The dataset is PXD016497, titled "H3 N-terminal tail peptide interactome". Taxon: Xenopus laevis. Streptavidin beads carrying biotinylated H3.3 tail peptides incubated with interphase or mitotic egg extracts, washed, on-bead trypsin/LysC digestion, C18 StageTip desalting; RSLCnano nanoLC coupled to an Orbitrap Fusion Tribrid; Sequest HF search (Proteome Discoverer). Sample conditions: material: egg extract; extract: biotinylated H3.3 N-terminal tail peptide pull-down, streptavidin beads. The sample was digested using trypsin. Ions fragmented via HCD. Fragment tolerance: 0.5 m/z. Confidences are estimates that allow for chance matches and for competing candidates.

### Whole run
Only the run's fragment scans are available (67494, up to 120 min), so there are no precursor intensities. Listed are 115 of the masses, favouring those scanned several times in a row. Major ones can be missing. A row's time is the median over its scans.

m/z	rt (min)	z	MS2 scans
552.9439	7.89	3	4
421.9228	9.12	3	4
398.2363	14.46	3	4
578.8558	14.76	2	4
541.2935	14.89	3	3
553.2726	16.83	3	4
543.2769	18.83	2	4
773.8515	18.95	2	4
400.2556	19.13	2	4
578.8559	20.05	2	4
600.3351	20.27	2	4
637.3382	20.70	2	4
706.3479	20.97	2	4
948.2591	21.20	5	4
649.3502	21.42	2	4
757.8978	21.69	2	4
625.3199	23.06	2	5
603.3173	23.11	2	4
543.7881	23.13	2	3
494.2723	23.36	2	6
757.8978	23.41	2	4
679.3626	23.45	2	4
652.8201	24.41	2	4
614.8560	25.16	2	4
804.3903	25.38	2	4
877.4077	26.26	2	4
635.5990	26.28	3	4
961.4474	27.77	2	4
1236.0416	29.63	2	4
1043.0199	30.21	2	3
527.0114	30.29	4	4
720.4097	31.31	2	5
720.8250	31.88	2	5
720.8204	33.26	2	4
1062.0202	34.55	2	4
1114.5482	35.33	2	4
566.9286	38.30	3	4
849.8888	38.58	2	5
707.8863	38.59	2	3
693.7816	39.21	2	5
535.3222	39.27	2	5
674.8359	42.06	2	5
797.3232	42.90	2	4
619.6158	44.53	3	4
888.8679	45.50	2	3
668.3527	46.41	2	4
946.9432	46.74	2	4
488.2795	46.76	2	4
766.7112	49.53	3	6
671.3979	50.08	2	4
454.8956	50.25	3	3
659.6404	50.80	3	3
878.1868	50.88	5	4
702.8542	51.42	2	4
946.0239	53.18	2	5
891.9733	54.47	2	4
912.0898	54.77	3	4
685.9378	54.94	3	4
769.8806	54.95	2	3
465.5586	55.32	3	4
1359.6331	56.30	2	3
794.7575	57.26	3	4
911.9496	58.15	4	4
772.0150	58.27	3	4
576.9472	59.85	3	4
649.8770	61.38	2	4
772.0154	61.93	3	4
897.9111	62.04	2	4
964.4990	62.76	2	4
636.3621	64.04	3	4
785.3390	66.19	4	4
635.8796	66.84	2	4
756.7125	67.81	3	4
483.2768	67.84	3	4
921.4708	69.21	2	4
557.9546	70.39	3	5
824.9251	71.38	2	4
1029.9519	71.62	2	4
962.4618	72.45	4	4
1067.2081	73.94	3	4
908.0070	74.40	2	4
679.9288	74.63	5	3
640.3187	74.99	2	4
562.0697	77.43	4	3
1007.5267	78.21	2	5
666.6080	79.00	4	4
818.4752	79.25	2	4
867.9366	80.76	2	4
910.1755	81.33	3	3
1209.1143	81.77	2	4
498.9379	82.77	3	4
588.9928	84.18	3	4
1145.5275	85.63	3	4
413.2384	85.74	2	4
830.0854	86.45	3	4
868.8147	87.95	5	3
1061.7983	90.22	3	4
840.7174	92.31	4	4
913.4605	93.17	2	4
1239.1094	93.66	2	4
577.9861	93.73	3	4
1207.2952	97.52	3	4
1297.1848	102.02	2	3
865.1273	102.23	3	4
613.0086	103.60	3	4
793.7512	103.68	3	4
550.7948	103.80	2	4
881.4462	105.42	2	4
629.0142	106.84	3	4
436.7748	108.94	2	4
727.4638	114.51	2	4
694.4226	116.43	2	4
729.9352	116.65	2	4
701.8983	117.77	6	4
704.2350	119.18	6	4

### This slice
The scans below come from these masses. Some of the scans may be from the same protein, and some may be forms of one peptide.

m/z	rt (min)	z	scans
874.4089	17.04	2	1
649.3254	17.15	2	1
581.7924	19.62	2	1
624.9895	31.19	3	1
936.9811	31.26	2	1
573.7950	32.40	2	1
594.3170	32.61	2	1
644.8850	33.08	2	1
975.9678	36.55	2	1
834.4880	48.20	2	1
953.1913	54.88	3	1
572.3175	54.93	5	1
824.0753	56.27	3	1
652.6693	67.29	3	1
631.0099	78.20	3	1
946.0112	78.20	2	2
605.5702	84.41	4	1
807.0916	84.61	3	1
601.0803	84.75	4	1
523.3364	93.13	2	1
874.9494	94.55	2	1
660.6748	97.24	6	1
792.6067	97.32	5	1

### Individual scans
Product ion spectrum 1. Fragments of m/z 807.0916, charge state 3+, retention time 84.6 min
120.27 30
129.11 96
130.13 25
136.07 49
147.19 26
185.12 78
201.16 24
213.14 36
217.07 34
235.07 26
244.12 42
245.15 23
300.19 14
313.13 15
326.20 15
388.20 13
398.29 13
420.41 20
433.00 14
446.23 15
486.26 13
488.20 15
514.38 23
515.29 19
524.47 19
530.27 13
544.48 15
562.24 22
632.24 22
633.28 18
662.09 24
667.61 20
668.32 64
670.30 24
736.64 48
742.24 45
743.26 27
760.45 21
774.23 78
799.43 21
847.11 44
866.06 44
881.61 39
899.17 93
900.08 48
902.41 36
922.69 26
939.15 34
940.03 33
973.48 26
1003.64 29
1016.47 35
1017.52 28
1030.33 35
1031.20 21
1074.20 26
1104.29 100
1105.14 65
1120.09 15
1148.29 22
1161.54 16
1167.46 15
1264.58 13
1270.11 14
Peak labels:
y1: 147.19
y8(2+): 446.23
y9(2+): 524.47
y13(2+): 760.45
y15(2+): 881.61
y16(2+): 939.15
y19(2+): 1104.29
y19(3+): 736.64
y20(3+): 774.23
b2: 213.14
b3: 300.19
b15(2+): 866.06
b16(2+): 922.69
y1-H2O: 129.11
b14-H2O(2+): 799.43
a2: 185.12
y3-H2O or y10(3+): 388.20
ID: VISDKDLEMLLDRSDLVAQMK (prob. 99%)
From: Proliferation-associated SNF2-like protein (XELAEV_18034801mg, A0A974HBG5)

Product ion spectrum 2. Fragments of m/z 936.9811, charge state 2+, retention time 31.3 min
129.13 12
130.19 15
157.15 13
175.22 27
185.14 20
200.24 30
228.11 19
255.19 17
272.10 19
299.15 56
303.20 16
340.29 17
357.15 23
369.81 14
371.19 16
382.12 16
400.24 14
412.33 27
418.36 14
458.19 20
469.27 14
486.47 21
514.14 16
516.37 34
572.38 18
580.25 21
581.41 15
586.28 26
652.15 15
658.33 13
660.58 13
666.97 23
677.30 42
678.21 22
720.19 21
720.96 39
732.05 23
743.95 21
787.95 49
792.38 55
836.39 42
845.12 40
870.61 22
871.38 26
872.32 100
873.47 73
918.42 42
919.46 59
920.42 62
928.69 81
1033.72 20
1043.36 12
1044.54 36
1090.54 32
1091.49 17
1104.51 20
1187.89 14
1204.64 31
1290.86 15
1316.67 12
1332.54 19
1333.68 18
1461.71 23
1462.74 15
Peak labels:
y1: 175.22
y2: 272.10
y3: 400.24
y4: 514.14
y5: 677.30
y6: 792.38
y7: 920.42
y9: 1090.54
y10: 1204.64
y11: 1332.54
y11(2+): 666.97
y12: 1461.71
y13(2+): 787.95
y14(2+): 845.12
b2: 185.14
b3: 299.15
b4: 412.33
y2-NH3: 255.19
y3-H2O: 382.12
a2 or y1-H2O: 157.15
y5 M+1: 678.21
y9 M+1: 1091.49
y11 M+1: 1333.68
y12 M+1: 1462.74
ID: ALNLEQNGIKDYNQPR (prob. 99%)
From: Survival of motor neuron-related-splicing factor 30 (XELAEV_18015741mg, A0A974DJS1)

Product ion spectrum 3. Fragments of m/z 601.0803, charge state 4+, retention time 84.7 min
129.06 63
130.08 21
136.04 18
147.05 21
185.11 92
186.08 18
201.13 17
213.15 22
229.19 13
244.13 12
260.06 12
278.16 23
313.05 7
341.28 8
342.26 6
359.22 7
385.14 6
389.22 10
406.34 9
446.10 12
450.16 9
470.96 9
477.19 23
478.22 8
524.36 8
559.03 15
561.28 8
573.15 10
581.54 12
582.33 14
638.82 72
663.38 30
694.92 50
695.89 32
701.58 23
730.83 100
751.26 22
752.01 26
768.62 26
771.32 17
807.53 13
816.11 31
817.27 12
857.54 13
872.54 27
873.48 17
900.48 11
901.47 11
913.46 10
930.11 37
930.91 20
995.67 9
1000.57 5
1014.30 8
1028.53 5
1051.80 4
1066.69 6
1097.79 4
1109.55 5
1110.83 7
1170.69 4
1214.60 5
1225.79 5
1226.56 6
Peak labels:
y1: 147.05
y2: 278.16
y4: 477.19
y8(2+): 446.10
y9(2+): 524.36
y11(2+): 638.82
y12(2+): 694.92
y13(2+): 751.26
y14(2+): 816.11
y15(2+): 872.54
y16(2+): 930.11
y17(3+): 663.38
y18(2+): 1051.80
y18(3+): 701.58
y19(3+): 730.83
b2: 213.15
b7: 771.32
b8: 900.48
b16(2+): 913.46
y1-H2O: 129.06
y2-H2O: 260.06
y3-NH3: 389.22
b10-NH3: 1109.55
a2: 185.11
y4 M+1: 478.22
ID: VISDKDLELLLDRSDLVAQMK (prob. 99%)
From: a variant or close relative of Proliferation-associated SNF2-like protein (XELAEV_18034801mg, A0A974HBG5)

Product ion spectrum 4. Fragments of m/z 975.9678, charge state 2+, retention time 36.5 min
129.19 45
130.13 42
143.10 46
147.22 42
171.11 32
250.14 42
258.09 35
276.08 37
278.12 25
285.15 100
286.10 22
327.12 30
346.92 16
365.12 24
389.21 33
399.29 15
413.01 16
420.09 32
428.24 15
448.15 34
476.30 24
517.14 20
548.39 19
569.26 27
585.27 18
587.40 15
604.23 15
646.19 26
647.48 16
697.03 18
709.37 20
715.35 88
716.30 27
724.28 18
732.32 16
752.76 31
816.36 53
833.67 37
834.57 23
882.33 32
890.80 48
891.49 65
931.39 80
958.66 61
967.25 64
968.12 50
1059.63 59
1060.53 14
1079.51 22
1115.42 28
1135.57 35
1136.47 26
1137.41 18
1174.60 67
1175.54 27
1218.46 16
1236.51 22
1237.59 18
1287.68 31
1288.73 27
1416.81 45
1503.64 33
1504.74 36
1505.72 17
Peak labels:
y1: 147.22
y2: 276.08
y3: 389.21
y6: 715.35
y7: 816.36
y8: 931.39
y9: 1059.63
y10: 1174.60
y11: 1287.68
y12: 1416.81
y13: 1503.64
y13(2+): 752.76
y15(2+): 890.80
b2: 171.11
b3: 285.15
b4: 448.15
b10: 1135.57
b11: 1236.51
y1-H2O: 129.19
b5-H2O: 517.14
b6-H2O: 646.19
b11-H2O: 1218.46
a2: 143.10
precursor-H2O(2+): 967.25
y6 M+1: 716.30
y9 M+1: 1060.53
b10 M+1: 1136.47
y10 M+1: 1175.54
b11 M+1: 1237.59
y11 M+1: 1288.73
y13 M+1: 1504.74
ID: AVNYSELDKDTPNDLEK (prob. 99%)
From: Proliferation-associated SNF2-like protein (XELAEV_18034801mg, A0A974HBG5)

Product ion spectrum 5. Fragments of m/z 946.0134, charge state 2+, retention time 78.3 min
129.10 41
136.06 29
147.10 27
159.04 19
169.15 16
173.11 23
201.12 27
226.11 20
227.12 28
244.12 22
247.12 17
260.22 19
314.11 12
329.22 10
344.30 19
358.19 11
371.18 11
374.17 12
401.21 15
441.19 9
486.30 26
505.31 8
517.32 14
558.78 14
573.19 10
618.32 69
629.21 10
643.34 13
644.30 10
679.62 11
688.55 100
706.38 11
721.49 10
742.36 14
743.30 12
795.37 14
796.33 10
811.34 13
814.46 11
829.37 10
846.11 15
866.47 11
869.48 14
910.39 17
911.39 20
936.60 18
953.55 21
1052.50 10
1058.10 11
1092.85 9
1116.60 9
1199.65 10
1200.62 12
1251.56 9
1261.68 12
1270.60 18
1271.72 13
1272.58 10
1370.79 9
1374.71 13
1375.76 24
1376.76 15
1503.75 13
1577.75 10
Peak labels:
y1: 147.10
y2: 260.22
y4: 517.32
y11: 1375.76
y11(2+): 688.55
y13: 1577.75
y14(2+): 846.11
b2: 201.12
b3: 314.11
b4: 401.21
b11: 1261.68
b12: 1374.71
b13: 1503.75
y1-H2O: 129.10
y3-NH3: 371.18
a2: 173.11
immonium Y: 136.06
y11 M+1: 1376.76
ID: SLLSDPSYRELIEQLK (prob. 99%)
From: a variant or close relative of Stress-induced-phosphoprotein 1 (stip1, Q7ZWU1)

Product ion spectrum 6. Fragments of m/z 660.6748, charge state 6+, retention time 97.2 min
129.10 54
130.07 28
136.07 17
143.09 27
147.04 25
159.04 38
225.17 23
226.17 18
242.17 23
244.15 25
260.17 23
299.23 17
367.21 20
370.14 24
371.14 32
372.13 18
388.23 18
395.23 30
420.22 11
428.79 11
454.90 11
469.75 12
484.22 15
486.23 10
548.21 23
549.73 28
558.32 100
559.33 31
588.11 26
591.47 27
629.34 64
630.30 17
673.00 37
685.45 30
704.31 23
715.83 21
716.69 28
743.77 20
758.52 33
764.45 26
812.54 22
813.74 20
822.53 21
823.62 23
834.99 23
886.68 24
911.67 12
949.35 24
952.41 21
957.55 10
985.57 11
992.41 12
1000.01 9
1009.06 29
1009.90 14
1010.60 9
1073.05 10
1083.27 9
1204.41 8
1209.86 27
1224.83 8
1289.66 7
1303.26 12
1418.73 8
Peak labels:
y1: 147.04
y2: 260.17
y3: 388.23
y5: 558.32
y6: 629.34
y7: 758.52
y9: 985.57
b4: 395.23
b6: 591.47
b7: 704.31
b13: 1418.73
b17(2+): 952.41
b18(2+): 1009.06
b18(3+): 673.00
b19(2+): 1073.05
b19(3+): 715.83
b22(2+): 1209.86
b24(3+): 911.67
b26(3+): 992.41
y1-H2O: 129.10
y2-H2O: 242.17
y3-H2O: 370.14
y3-NH3: 371.14
b18-H2O(2+): 1000.01
a2: 143.09
a4: 367.21
immonium W: 159.04
y5 M+1: 559.33
y6 M+1: 630.30
ID: VASHPVLSHDDIFHSFLNQESGWKELLNEAGLQLK (prob. 99%)
From: PX domain-containing protein (XELAEV_18044348mg, A0A974BYJ3)

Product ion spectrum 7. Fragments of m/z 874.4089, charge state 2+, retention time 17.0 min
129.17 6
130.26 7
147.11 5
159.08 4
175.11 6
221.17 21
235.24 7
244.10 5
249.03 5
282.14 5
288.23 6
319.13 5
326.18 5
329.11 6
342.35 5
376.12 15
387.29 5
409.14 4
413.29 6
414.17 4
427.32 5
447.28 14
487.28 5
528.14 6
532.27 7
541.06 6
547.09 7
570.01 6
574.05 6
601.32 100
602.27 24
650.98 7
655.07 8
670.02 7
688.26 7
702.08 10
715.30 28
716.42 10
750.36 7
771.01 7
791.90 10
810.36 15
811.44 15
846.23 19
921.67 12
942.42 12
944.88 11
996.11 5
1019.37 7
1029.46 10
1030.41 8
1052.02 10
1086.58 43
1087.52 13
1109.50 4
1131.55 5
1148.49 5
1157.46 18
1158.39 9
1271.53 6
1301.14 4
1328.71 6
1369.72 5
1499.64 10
Peak labels:
y1: 175.11
y3: 319.13
y4: 376.12
y5: 447.28
y7: 601.32
y8: 715.30
y10: 942.42
y11: 1029.46
y12: 1086.58
y13: 1157.46
y14: 1271.53
y15: 1328.71
y18: 1499.64
y18(2+): 750.36
b2: 249.03
y2-H2O: 244.10
y6-NH3: 487.28
y9-H2O: 810.36
y9-NH3: 811.44
b3-H2O: 288.23
b7-NH3: 574.05
a2: 221.17
y7 M+1: 602.27
y8 M+1: 716.42
y11 M+1: 1030.41
y12 M+1: 1087.52
y13 M+1: 1158.39
ID: TFGGGGNAGSNLNPGAGGSR (prob. 99%)
From: Survival of motor neuron-related-splicing factor 30 (XELAEV_18015741mg, A0A974DJS1)

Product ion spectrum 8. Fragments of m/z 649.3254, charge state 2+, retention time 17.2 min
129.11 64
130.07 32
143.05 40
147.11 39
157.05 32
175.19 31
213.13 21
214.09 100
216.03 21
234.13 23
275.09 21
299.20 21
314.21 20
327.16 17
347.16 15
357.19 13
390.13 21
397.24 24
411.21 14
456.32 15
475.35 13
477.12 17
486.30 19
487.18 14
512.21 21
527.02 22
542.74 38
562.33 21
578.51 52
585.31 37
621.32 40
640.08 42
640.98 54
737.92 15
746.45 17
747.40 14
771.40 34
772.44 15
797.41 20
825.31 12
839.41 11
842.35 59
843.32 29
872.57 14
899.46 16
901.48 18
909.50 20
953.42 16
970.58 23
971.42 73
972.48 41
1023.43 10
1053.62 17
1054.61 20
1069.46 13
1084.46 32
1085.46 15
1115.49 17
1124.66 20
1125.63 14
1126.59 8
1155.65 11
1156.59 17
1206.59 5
Peak labels:
y1: 147.11
y2: 234.13
y3: 397.24
y4: 512.21
y6: 771.40
y7: 842.35
y8: 971.42
y8(2+): 486.30
y9: 1084.46
y9(2+): 542.74
y10: 1155.65
y10(2+): 578.51
b2: 143.05
b3: 214.09
b4: 327.16
b5: 456.32
b9: 901.48
y1-H2O: 129.11
y7-NH3: 825.31
y8-H2O: 953.42
a4: 299.20
precursor-H2O(2+): 640.08
y6 M+1: 772.44
y7 M+1: 843.32
y8 M+1: 972.48
y9 M+1: 1085.46
ID: AAALEAMKDYSK (prob. 99%)
From: a variant or close relative of Stress-induced-phosphoprotein 1 (stip1, Q7ZWU1)

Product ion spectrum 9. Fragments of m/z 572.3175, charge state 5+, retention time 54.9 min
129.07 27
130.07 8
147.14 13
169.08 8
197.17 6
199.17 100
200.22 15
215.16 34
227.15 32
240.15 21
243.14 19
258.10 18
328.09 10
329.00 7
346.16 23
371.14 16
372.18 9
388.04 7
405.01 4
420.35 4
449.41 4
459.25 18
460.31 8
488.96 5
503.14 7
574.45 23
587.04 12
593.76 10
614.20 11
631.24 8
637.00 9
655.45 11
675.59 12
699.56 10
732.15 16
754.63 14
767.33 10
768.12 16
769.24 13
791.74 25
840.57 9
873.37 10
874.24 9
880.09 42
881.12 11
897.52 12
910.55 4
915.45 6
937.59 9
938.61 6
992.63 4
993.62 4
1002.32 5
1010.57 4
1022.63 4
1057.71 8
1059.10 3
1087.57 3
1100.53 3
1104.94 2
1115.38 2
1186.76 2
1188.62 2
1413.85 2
Peak labels:
y1: 147.14
y3: 346.16
y4: 459.25
y6: 655.45
y8: 897.52
y8(2+): 449.41
y9: 1010.57
y10(2+): 574.45
y12(2+): 675.59
y13(2+): 732.15
y16(2+): 880.09
y16(3+): 587.04
y17(2+): 937.59
b2: 227.15
y1-H2O: 129.07
y2-NH3: 258.10
y9-NH3: 993.62
a2: 199.17
y3-H2O or y6(2+): 328.09
y20(3+) or b13(2+): 754.63
y14(2+) or b20(3+): 767.33
ID: LILEQMQKDPQALSDHLKNPVIAQK (prob. 99%)
From: Stress-induced-phosphoprotein 1 (stip1, Q7ZWU1)

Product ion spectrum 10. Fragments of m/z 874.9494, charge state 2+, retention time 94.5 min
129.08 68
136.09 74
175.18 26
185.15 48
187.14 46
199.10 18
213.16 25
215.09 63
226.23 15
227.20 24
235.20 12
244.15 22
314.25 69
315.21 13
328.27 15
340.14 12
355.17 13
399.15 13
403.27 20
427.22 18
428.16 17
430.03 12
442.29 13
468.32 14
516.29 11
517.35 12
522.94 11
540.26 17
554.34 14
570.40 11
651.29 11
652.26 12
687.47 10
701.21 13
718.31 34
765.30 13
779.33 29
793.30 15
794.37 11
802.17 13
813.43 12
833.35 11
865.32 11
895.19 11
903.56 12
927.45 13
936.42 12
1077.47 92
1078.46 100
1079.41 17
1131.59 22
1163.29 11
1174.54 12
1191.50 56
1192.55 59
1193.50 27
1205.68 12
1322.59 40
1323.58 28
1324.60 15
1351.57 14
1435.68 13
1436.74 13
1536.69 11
Peak labels:
y1: 175.18
y3: 403.27
y4: 516.29
y6: 718.31
y7: 833.35
y9: 1077.47
y10: 1191.50
y11: 1322.59
y12: 1435.68
b2: 215.09
b3: 314.25
b4: 427.22
y6-NH3: 701.21
y10-NH3: 1174.54
b5-H2O: 540.26
a2: 187.14
y11 M+1: 1323.58
y12 M+1: 1436.74
ID: TIVLMNPFDSDLVER (prob. 99%)
From: Long-chain-fatty-acid--CoA ligase (acsl1.L, Q7ZTJ3)

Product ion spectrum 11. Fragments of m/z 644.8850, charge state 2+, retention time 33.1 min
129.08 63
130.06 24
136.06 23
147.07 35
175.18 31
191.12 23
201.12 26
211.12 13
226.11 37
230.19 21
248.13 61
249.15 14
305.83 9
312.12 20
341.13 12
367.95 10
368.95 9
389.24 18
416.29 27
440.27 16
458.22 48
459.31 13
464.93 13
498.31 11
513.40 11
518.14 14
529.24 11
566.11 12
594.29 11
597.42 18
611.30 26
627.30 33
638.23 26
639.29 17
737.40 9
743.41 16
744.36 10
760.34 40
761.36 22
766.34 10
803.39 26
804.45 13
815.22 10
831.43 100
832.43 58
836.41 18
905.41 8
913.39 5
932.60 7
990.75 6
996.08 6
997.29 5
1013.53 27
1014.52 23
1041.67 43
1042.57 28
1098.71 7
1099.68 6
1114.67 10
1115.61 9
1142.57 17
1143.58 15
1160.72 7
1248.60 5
Peak labels:
y1: 147.07
y2: 248.13
y4: 458.22
y5: 529.24
b4: 498.31
b5: 597.42
b6: 760.34
b7: 831.43
b7(2+): 416.29
b8(2+): 464.93
b9: 1041.67
b10: 1142.57
y2-H2O: 230.19
y4-H2O: 440.27
b6-NH3: 743.41
a7: 803.39
a9: 1013.53
a1 or y1-H2O: 129.08
a10 or y10-H2O: 1114.67
immonium Y: 136.06
y4 M+1: 459.31
b6 M+1: 761.36
b7 M+1: 832.43
b9 M+1: 1042.57
b10 M+1: 1143.58
ID: REVIVYAPLTK (prob. 95%)
From: Proliferation-associated SNF2-like protein (XELAEV_18034801mg, A0A974HBG5)

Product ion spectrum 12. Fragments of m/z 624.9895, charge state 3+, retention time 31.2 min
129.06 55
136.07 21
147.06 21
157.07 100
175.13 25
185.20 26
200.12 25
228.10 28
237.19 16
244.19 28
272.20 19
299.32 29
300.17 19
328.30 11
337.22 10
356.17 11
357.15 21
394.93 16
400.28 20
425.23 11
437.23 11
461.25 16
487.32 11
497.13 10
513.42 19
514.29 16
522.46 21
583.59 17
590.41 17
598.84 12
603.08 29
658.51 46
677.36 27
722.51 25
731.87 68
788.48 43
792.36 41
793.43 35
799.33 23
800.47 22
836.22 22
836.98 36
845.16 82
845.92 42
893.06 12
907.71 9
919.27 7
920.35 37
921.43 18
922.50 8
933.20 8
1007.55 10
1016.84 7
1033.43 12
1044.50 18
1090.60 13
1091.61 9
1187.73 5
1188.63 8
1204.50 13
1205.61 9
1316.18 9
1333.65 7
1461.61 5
The same neutral mass as scan 2, in a different charge state and at about the same time. Recurring here: that scan's y4, y5, y6, y7, y9, y10, y12 and y14(2+).
Peak labels:
y1: 175.13
y2: 272.20
y3: 400.28
y4: 514.29
y5: 677.36
y6: 792.36
y7: 920.35
y8: 1033.43
y9: 1090.60
y10: 1204.50
y10(2+): 603.08
y12: 1461.61
y14(2+): 845.16
b2: 185.20
b3: 299.32
b11(2+): 598.84
y10-NH3: 1187.73
y12-H2O(2+): 722.51
y1-H2O or a2: 157.07
immonium Y: 136.07
y7 M+1: 921.43
y9 M+1: 1091.61
y10 M+1: 1205.61
ID: ALNLEQNGIKDYNQPR (prob. 99%)
From: Survival of motor neuron-related-splicing factor 30 (XELAEV_18015741mg, A0A974DJS1)

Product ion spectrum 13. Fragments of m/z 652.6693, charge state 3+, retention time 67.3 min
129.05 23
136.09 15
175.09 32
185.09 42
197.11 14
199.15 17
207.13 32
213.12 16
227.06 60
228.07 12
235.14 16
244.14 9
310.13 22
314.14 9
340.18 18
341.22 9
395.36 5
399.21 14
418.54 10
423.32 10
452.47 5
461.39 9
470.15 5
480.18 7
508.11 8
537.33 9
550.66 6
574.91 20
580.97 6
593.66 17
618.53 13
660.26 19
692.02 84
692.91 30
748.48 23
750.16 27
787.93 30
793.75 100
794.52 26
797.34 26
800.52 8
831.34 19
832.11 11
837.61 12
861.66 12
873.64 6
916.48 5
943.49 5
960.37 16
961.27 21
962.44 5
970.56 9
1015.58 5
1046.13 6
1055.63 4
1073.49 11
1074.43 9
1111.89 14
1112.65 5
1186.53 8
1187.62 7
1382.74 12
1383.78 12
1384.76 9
Peak labels:
y1: 175.09
y6: 660.26
y7: 797.34
y7(2+): 399.21
y8: 960.37
y9: 1073.49
y9(2+): 537.33
y10: 1186.53
y10(2+): 593.66
y12: 1382.74
y12(2+): 692.02
y13(2+): 748.48
y15(2+): 861.66
y15(3+): 574.91
b2: 235.14
b3-H2O: 314.14
a2: 207.13
immonium Y: 136.09
y9 M+1: 1074.43
y10 M+1: 1187.62
y12 M+1: 1383.78
ID: FSPEIPVLLYHGNAQDR (prob. 99%)
From: Proliferation-associated SNF2-like protein (XELAEV_18034801mg, A0A974HBG5)

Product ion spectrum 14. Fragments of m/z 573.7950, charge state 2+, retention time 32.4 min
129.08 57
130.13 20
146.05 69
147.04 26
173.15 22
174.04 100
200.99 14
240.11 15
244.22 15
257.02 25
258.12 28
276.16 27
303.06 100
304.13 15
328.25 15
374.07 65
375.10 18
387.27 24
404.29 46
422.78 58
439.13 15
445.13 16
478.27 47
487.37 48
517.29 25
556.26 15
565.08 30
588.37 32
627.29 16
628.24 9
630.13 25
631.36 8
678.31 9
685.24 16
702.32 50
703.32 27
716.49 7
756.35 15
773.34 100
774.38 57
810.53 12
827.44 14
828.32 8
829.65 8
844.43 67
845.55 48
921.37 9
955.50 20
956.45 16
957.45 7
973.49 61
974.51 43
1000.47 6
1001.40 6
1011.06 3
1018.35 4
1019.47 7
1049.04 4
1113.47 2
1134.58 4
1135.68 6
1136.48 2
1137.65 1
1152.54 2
Peak labels:
y1: 147.04
y2: 276.16
y3: 404.29
y4: 517.29
y5: 588.37
y6: 702.32
y7: 773.34
y8: 844.43
y8(2+): 422.78
y9: 973.49
y9(2+): 487.37
b1: 174.04
b2: 303.06
b3: 374.07
b4: 445.13
b6: 630.13
b9: 1000.47
y1-H2O: 129.08
y2-H2O: 258.12
y7-NH3: 756.35
y8-NH3: 827.44
y9-H2O: 955.50
a1: 146.05
y7(2+) or y3-NH3: 387.27
precursor-H2O(2+): 565.08
b3 M+1: 375.10
y6 M+1: 703.32
y7 M+1: 774.38
y8-NH3 M+1: 828.32
y9 M+1: 974.51
ID: [Acetyl]-MEAANALKEK (prob. 99%)
From: Stress-induced-phosphoprotein 1 (stip1, Q7ZWU1)

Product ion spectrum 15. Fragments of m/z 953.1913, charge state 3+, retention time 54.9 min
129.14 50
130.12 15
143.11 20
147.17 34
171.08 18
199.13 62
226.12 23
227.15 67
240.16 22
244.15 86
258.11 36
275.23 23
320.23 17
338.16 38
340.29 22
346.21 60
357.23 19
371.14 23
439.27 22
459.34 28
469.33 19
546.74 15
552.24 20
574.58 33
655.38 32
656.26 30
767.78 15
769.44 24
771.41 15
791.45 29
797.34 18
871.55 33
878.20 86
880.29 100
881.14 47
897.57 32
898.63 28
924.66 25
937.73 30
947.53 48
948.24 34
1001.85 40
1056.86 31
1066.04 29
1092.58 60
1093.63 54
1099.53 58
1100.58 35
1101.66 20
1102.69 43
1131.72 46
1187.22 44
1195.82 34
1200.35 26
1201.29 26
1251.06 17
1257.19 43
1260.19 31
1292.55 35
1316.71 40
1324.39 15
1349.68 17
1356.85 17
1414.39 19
The same neutral mass as scan 9, in a different charge state and at about the same time. Recurring here: scan 9's y1, y3, y4, y6, y8, y10(2+), y16(2+) and y17(2+).
Peak labels:
y1: 147.17
y2: 275.23
y3: 346.21
y4: 459.34
y6: 655.38
y7: 769.44
y8: 897.57
y10(2+): 574.58
y12: 1349.68
y16(2+): 880.29
y17(2+): 937.73
y18(2+): 1001.85
y19(2+): 1066.04
y21(3+): 797.34
y23(3+): 878.20
b2: 227.15
b3: 340.29
b4: 469.33
b9: 1099.53
b16(2+): 924.66
b21(2+): 1200.35
b23(2+): 1292.55
y1-H2O: 129.14
a2: 199.13
y14(2+) or b20(3+): 767.78
precursor-H2O(3+): 947.53
b9 M+1: 1100.58
ID: LILEQMQKDPQALSDHLKNPVIAQK (prob. 99%)
From: Stress-induced-phosphoprotein 1 (stip1, Q7ZWU1)

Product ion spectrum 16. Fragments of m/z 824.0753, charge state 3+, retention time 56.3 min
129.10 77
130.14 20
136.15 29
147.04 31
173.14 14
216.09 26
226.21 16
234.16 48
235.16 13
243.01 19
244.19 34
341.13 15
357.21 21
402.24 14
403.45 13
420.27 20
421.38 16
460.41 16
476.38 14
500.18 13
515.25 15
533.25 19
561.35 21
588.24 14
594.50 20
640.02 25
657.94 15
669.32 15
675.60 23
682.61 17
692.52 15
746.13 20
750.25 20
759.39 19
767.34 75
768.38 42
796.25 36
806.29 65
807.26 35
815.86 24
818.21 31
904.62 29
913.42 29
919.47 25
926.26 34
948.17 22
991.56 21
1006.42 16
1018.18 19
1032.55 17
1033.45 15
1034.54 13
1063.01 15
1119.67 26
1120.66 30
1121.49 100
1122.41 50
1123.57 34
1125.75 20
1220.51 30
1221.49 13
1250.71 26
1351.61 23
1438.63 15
Peak labels:
y1: 147.04
y2: 234.16
y4: 420.27
y5: 533.25
y9: 1032.55
y10: 1119.67
y11: 1250.71
y12(2+): 675.60
b6: 806.29
b7: 919.47
b7(2+): 460.41
b8: 1006.42
b9: 1121.49
b9(2+): 561.35
b10: 1220.51
b11: 1351.61
b12: 1438.63
y4-H2O: 402.24
y5-H2O: 515.25
a1 or y1-H2O: 129.10
y8 or b15-NH3(2+): 904.62
precursor-H2O(3+): 818.21
immonium Y: 136.15
b6 M+1: 807.26
b9 M+1: 1122.41
b10 M+1: 1221.49
ID: REENYNISDVMSKEEILSVSK (prob. 99%)
From: Proliferation-associated SNF2-like protein (XELAEV_18034801mg, A0A974HBG5)

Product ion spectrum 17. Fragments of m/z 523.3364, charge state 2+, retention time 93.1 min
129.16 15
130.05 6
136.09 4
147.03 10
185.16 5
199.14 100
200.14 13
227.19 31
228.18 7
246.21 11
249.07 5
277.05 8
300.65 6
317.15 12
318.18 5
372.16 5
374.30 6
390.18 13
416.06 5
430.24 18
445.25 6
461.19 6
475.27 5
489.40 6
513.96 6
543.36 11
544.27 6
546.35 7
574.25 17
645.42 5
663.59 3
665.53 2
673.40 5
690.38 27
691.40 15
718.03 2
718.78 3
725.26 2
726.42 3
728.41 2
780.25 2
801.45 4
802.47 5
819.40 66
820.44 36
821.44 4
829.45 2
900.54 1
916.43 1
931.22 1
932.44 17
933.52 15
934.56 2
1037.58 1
Peak labels:
y1: 147.03
y2: 246.21
y3: 317.15
y4: 430.24
y5: 543.36
y6: 690.38
y7: 819.40
y8: 932.44
b2: 227.19
y1-H2O: 129.16
y6-NH3: 673.40
y7-H2O: 801.45
y7-NH3: 802.47
a2: 199.14
a4: 475.27
y6 M+1: 691.40
y7 M+1: 820.44
ID: LLEFLLAVK (prob. 99%)
From: Stress-induced-phosphoprotein 1 (stip1, Q7ZWU1)

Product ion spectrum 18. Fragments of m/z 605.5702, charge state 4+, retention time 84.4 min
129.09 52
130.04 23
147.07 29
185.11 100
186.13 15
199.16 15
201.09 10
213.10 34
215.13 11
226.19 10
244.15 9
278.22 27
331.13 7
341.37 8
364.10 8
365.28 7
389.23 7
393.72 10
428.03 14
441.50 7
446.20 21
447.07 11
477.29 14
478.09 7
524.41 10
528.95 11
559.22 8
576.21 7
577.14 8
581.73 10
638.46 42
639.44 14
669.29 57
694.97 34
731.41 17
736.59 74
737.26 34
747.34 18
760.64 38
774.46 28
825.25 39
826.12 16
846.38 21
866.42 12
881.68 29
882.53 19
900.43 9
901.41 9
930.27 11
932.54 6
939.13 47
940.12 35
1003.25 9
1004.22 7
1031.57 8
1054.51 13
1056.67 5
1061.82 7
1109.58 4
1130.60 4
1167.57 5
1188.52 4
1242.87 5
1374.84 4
Same neutral mass as scan 1, in a different charge state and at about the same time. Shared peaks include that scan's b15(2+), y1, y8(2+), y9(2+), y13(2+), y15(2+), y16(2+) and y19(3+).
Peak labels:
y1: 147.07
y2: 278.22
y4: 477.29
y5: 576.21
y8(2+): 446.20
y9(2+): 524.41
y10(2+): 581.73
y11(2+): 638.46
y12(2+): 694.97
y13(2+): 760.64
y14(2+): 825.25
y15(2+): 881.68
y16(2+): 939.13
y17(2+): 1003.25
y17(3+): 669.29
y19(3+): 736.59
b2: 213.10
b8: 900.43
b9: 1031.57
b15(2+): 866.42
y1-H2O: 129.09
y3-NH3: 389.23
y5-NH3: 559.22
a2: 185.11
ID: VISDKDLEMLLDRSDLVAQMK (prob. 99%)
From: Proliferation-associated SNF2-like protein (XELAEV_18034801mg, A0A974HBG5)

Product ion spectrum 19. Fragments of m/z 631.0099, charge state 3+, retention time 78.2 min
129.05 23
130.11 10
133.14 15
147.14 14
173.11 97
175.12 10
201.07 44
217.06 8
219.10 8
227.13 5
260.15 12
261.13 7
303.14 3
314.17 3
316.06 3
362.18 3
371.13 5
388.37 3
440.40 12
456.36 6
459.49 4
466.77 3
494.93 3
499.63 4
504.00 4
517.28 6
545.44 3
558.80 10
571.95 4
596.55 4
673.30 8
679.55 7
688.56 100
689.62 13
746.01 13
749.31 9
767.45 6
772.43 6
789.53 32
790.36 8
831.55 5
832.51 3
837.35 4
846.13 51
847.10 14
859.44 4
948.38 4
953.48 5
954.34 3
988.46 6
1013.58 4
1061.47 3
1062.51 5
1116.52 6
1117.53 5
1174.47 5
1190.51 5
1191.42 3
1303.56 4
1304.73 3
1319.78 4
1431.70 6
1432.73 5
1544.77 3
The same neutral mass as scan 5, at another charge and at about the same time. Recurring here: that scan's b2, b3, y1, y2, y4, y11(2+) and y14(2+).
Peak labels:
y1: 147.14
y2: 260.15
y3: 388.37
y4: 517.28
y11(2+): 688.56
y12(2+): 746.01
y13(2+): 789.53
y14(2+): 846.13
b2: 201.07
b3: 314.17
y1-H2O: 129.05
y3-NH3: 371.13
a2: 173.11
ID: SLLSDPSYRELIEQLK (prob. 99%)
From: a variant or close relative of Stress-induced-phosphoprotein 1 (stip1, Q7ZWU1)

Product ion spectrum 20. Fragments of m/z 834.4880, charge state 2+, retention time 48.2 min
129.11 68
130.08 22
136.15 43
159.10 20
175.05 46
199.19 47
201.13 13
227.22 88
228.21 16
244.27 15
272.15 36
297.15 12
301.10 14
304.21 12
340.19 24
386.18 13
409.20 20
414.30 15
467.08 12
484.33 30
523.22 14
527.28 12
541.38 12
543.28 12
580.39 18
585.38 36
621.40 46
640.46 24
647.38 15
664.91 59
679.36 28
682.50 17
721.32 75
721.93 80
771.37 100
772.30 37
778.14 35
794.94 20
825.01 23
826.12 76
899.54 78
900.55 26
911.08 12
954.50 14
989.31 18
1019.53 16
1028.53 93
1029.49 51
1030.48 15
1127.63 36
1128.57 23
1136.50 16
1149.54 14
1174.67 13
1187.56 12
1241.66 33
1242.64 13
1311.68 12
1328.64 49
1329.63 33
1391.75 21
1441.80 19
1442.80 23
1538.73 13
Peak labels:
y1: 175.05
y4: 484.33
y5: 585.38
y7: 771.37
y7(2+): 386.18
y8: 899.54
y9: 1028.53
y10: 1127.63
y11: 1241.66
y11(2+): 621.40
y12: 1328.64
y12(2+): 664.91
y13: 1441.80
y13(2+): 721.32
y14(2+): 778.14
b2: 227.22
b3: 340.19
b5: 541.38
b6: 640.46
b9: 954.50
y12-NH3: 1311.68
b4-H2O: 409.20
b5-H2O: 523.22
a2: 199.19
y7 M+1: 772.30
y8 M+1: 900.55
y9 M+1: 1029.49
y10 M+1: 1128.57
y11 M+1: 1242.64
y12 M+1: 1329.63
ID: LLLSNVEKGETPVLR (prob. 99%)
From: Long-chain-fatty-acid--CoA ligase (acsl1.L, Q7ZTJ3)

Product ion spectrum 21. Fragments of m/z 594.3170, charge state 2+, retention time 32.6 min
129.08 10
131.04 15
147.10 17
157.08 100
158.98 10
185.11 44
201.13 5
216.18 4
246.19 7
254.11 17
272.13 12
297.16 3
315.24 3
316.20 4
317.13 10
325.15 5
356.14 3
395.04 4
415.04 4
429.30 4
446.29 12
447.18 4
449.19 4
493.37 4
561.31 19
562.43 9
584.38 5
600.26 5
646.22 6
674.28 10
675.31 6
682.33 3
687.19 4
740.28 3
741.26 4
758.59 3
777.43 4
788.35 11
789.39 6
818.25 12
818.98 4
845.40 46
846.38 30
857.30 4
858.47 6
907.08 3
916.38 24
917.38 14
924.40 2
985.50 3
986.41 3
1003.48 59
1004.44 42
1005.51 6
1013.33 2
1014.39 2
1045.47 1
Peak labels:
y1: 147.10
y2: 246.19
y3: 317.13
y4: 446.29
y5: 561.31
y6: 674.28
y7: 788.35
y8: 845.40
y9: 916.38
y10: 1003.48
b2: 185.11
b3: 272.13
y1-H2O: 129.08
y4-NH3: 429.30
y10-H2O: 985.50
b3-H2O: 254.11
b4-H2O: 325.15
b10-H2O: 924.40
a2: 157.08
a4: 315.24
y4 M+1: 447.18
y5 M+1: 562.43
y7 M+1: 789.39
y8 M+1: 846.38
y9 M+1: 917.38
y10 M+1: 1004.44
ID: ALSAGNLDEAVK (prob. 99%)
From: Stress-induced-phosphoprotein 1 (stip1, Q7ZWU1)

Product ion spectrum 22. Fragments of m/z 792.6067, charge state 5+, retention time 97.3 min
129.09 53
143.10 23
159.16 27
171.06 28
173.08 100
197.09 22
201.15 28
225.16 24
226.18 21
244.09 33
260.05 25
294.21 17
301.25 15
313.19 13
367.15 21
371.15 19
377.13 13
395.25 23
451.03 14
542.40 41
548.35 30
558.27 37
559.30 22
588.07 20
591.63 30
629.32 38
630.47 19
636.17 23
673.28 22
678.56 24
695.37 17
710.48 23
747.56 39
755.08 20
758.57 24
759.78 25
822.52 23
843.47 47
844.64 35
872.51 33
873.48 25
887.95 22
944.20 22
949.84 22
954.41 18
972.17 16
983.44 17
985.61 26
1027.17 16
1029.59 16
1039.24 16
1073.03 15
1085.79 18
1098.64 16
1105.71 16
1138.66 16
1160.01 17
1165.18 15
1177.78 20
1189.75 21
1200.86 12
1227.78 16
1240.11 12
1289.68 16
The same neutral mass as scan 6, in a different charge state and at about the same time. The peaks in common include that scan's b4, b18(3+), b19(2+), y2, y5, y6, y7 and y9.
Peak labels:
y2: 260.05
y5: 558.27
y6: 629.32
y7: 758.57
y8: 872.51
y9: 985.61
y10: 1098.64
y11: 1227.78
y12(2+): 678.56
y15(2+): 843.47
y17(2+): 972.17
y19(2+): 1085.79
b2: 171.06
b4: 395.25
b18(3+): 673.28
b19(2+): 1073.03
y1-H2O: 129.09
b4-H2O: 377.13
a2: 143.10
immonium W: 159.16
y6 M+1: 630.47
ID: VASHPVLSHDDIFHSFLNQESGWKELLNEAGLQLK (prob. 99%)
From: PX domain-containing protein (XELAEV_18044348mg, A0A974BYJ3)

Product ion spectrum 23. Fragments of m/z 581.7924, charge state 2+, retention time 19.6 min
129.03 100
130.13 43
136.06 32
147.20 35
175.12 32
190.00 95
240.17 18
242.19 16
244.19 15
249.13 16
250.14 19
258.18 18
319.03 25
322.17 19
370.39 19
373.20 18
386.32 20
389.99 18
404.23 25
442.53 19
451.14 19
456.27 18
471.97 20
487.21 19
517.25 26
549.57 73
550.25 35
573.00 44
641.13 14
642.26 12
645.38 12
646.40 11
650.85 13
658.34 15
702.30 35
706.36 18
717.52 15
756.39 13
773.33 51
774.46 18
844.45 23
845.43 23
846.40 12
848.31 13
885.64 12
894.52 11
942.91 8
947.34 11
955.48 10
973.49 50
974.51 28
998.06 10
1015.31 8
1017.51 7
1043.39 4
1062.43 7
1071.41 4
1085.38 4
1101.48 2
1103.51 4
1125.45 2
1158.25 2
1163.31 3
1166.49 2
Compared with scan 14, the neutral mass is about 15.99 Da heavier. Shared peaks include that scan's y1, y3, y4, y6, y7, y8, y9 and y9(2+). Shifted by that mass: that scan's b1 to 190.00, b2 to 319.03, b3 to 389.99.
Peak labels:
y1: 147.20
y3: 404.23
y4: 517.25
y6: 702.30
y7: 773.33
y8: 844.45
y9: 973.49
y9(2+): 487.21
b1: 190.00
b2: 319.03
b3: 389.99
y1-H2O: 129.03
y2-H2O: 258.18
y7-NH3: 756.39
y9-H2O: 955.48
precursor-H2O(2+): 573.00
y7 M+1: 774.46
y9 M+1: 974.51
ID: [Acetyl]-M[Oxidation]EAANALKEK (prob. 99%)
From: Stress-induced-phosphoprotein 1 (stip1, Q7ZWU1)

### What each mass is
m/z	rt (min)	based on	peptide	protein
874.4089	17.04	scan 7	TFGGGGNAGSNLNPGAGGSR	Survival of motor neuron-related-splicing factor 30 (A0A974DJS1)
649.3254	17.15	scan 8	AAALEAMKDYSK	a variant or close relative of stip1
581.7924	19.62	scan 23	[Acetyl]-M[Oxidation]EAANALKEK	stip1
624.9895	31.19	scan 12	ALNLEQNGIKDYNQPR	Survival of motor neuron-related-splicing factor 30 (A0A974DJS1)
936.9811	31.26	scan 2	ALNLEQNGIKDYNQPR	Survival of motor neuron-related-splicing factor 30 (A0A974DJS1)
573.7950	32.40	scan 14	[Acetyl]-MEAANALKEK	stip1
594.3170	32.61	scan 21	ALSAGNLDEAVK	stip1
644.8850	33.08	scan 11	REVIVYAPLTK	Proliferation-associated SNF2-like protein (A0A974HBG5)
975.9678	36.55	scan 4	AVNYSELDKDTPNDLEK	Proliferation-associated SNF2-like protein (A0A974HBG5)
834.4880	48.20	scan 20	LLLSNVEKGETPVLR	acsl1.L
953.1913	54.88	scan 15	LILEQMQKDPQALSDHLKNPVIAQK	stip1
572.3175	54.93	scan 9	LILEQMQKDPQALSDHLKNPVIAQK	stip1
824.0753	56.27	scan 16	REENYNISDVMSKEEILSVSK	Proliferation-associated SNF2-like protein (A0A974HBG5)
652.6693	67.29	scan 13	FSPEIPVLLYHGNAQDR	Proliferation-associated SNF2-like protein (A0A974HBG5)
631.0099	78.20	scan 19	SLLSDPSYRELIEQLK	a variant or close relative of stip1
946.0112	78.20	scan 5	SLLSDPSYRELIEQLK	a variant or close relative of stip1
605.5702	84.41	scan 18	VISDKDLEMLLDRSDLVAQMK	Proliferation-associated SNF2-like protein (A0A974HBG5)
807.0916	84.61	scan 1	VISDKDLEMLLDRSDLVAQMK	Proliferation-associated SNF2-like protein (A0A974HBG5)
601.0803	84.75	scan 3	VISDKDLELLLDRSDLVAQMK	a variant or close relative of Proliferation-associated SNF2-like protein (A0A974HBG5)
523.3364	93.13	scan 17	LLEFLLAVK	stip1
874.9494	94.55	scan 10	TIVLMNPFDSDLVER	acsl1.L
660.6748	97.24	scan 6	VASHPVLSHDDIFHSFLNQESGWKELLNEAGLQLK	PX domain-containing protein (A0A974BYJ3)
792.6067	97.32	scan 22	VASHPVLSHDDIFHSFLNQESGWKELLNEAGLQLK	PX domain-containing protein (A0A974BYJ3)

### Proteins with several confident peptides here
- Scans 1, 3, 4, 11, 13, 16 and 18: 6 peptides of Proliferation-associated SNF2-like protein (XELAEV_18034801mg, A0A974HBG5) or of its close relatives.
- Scans 2, 7 and 12: 2 peptides of Survival of motor neuron-related-splicing factor 30 (XELAEV_18015741mg, A0A974DJS1). These scans cover residues 247-266 and 400-415 of its 742 residues.
- Scans 5, 8, 9, 14, 15, 17, 19, 21 and 23: 6 peptides of Stress-induced-phosphoprotein 1 (stip1, Q7ZWU1) or of its close relatives.
- Scans 10 and 20: 2 peptides of Long-chain-fatty-acid--CoA ligase (acsl1.L, Q7ZTJ3). These scans cover residues 208-237 of its 698 residues.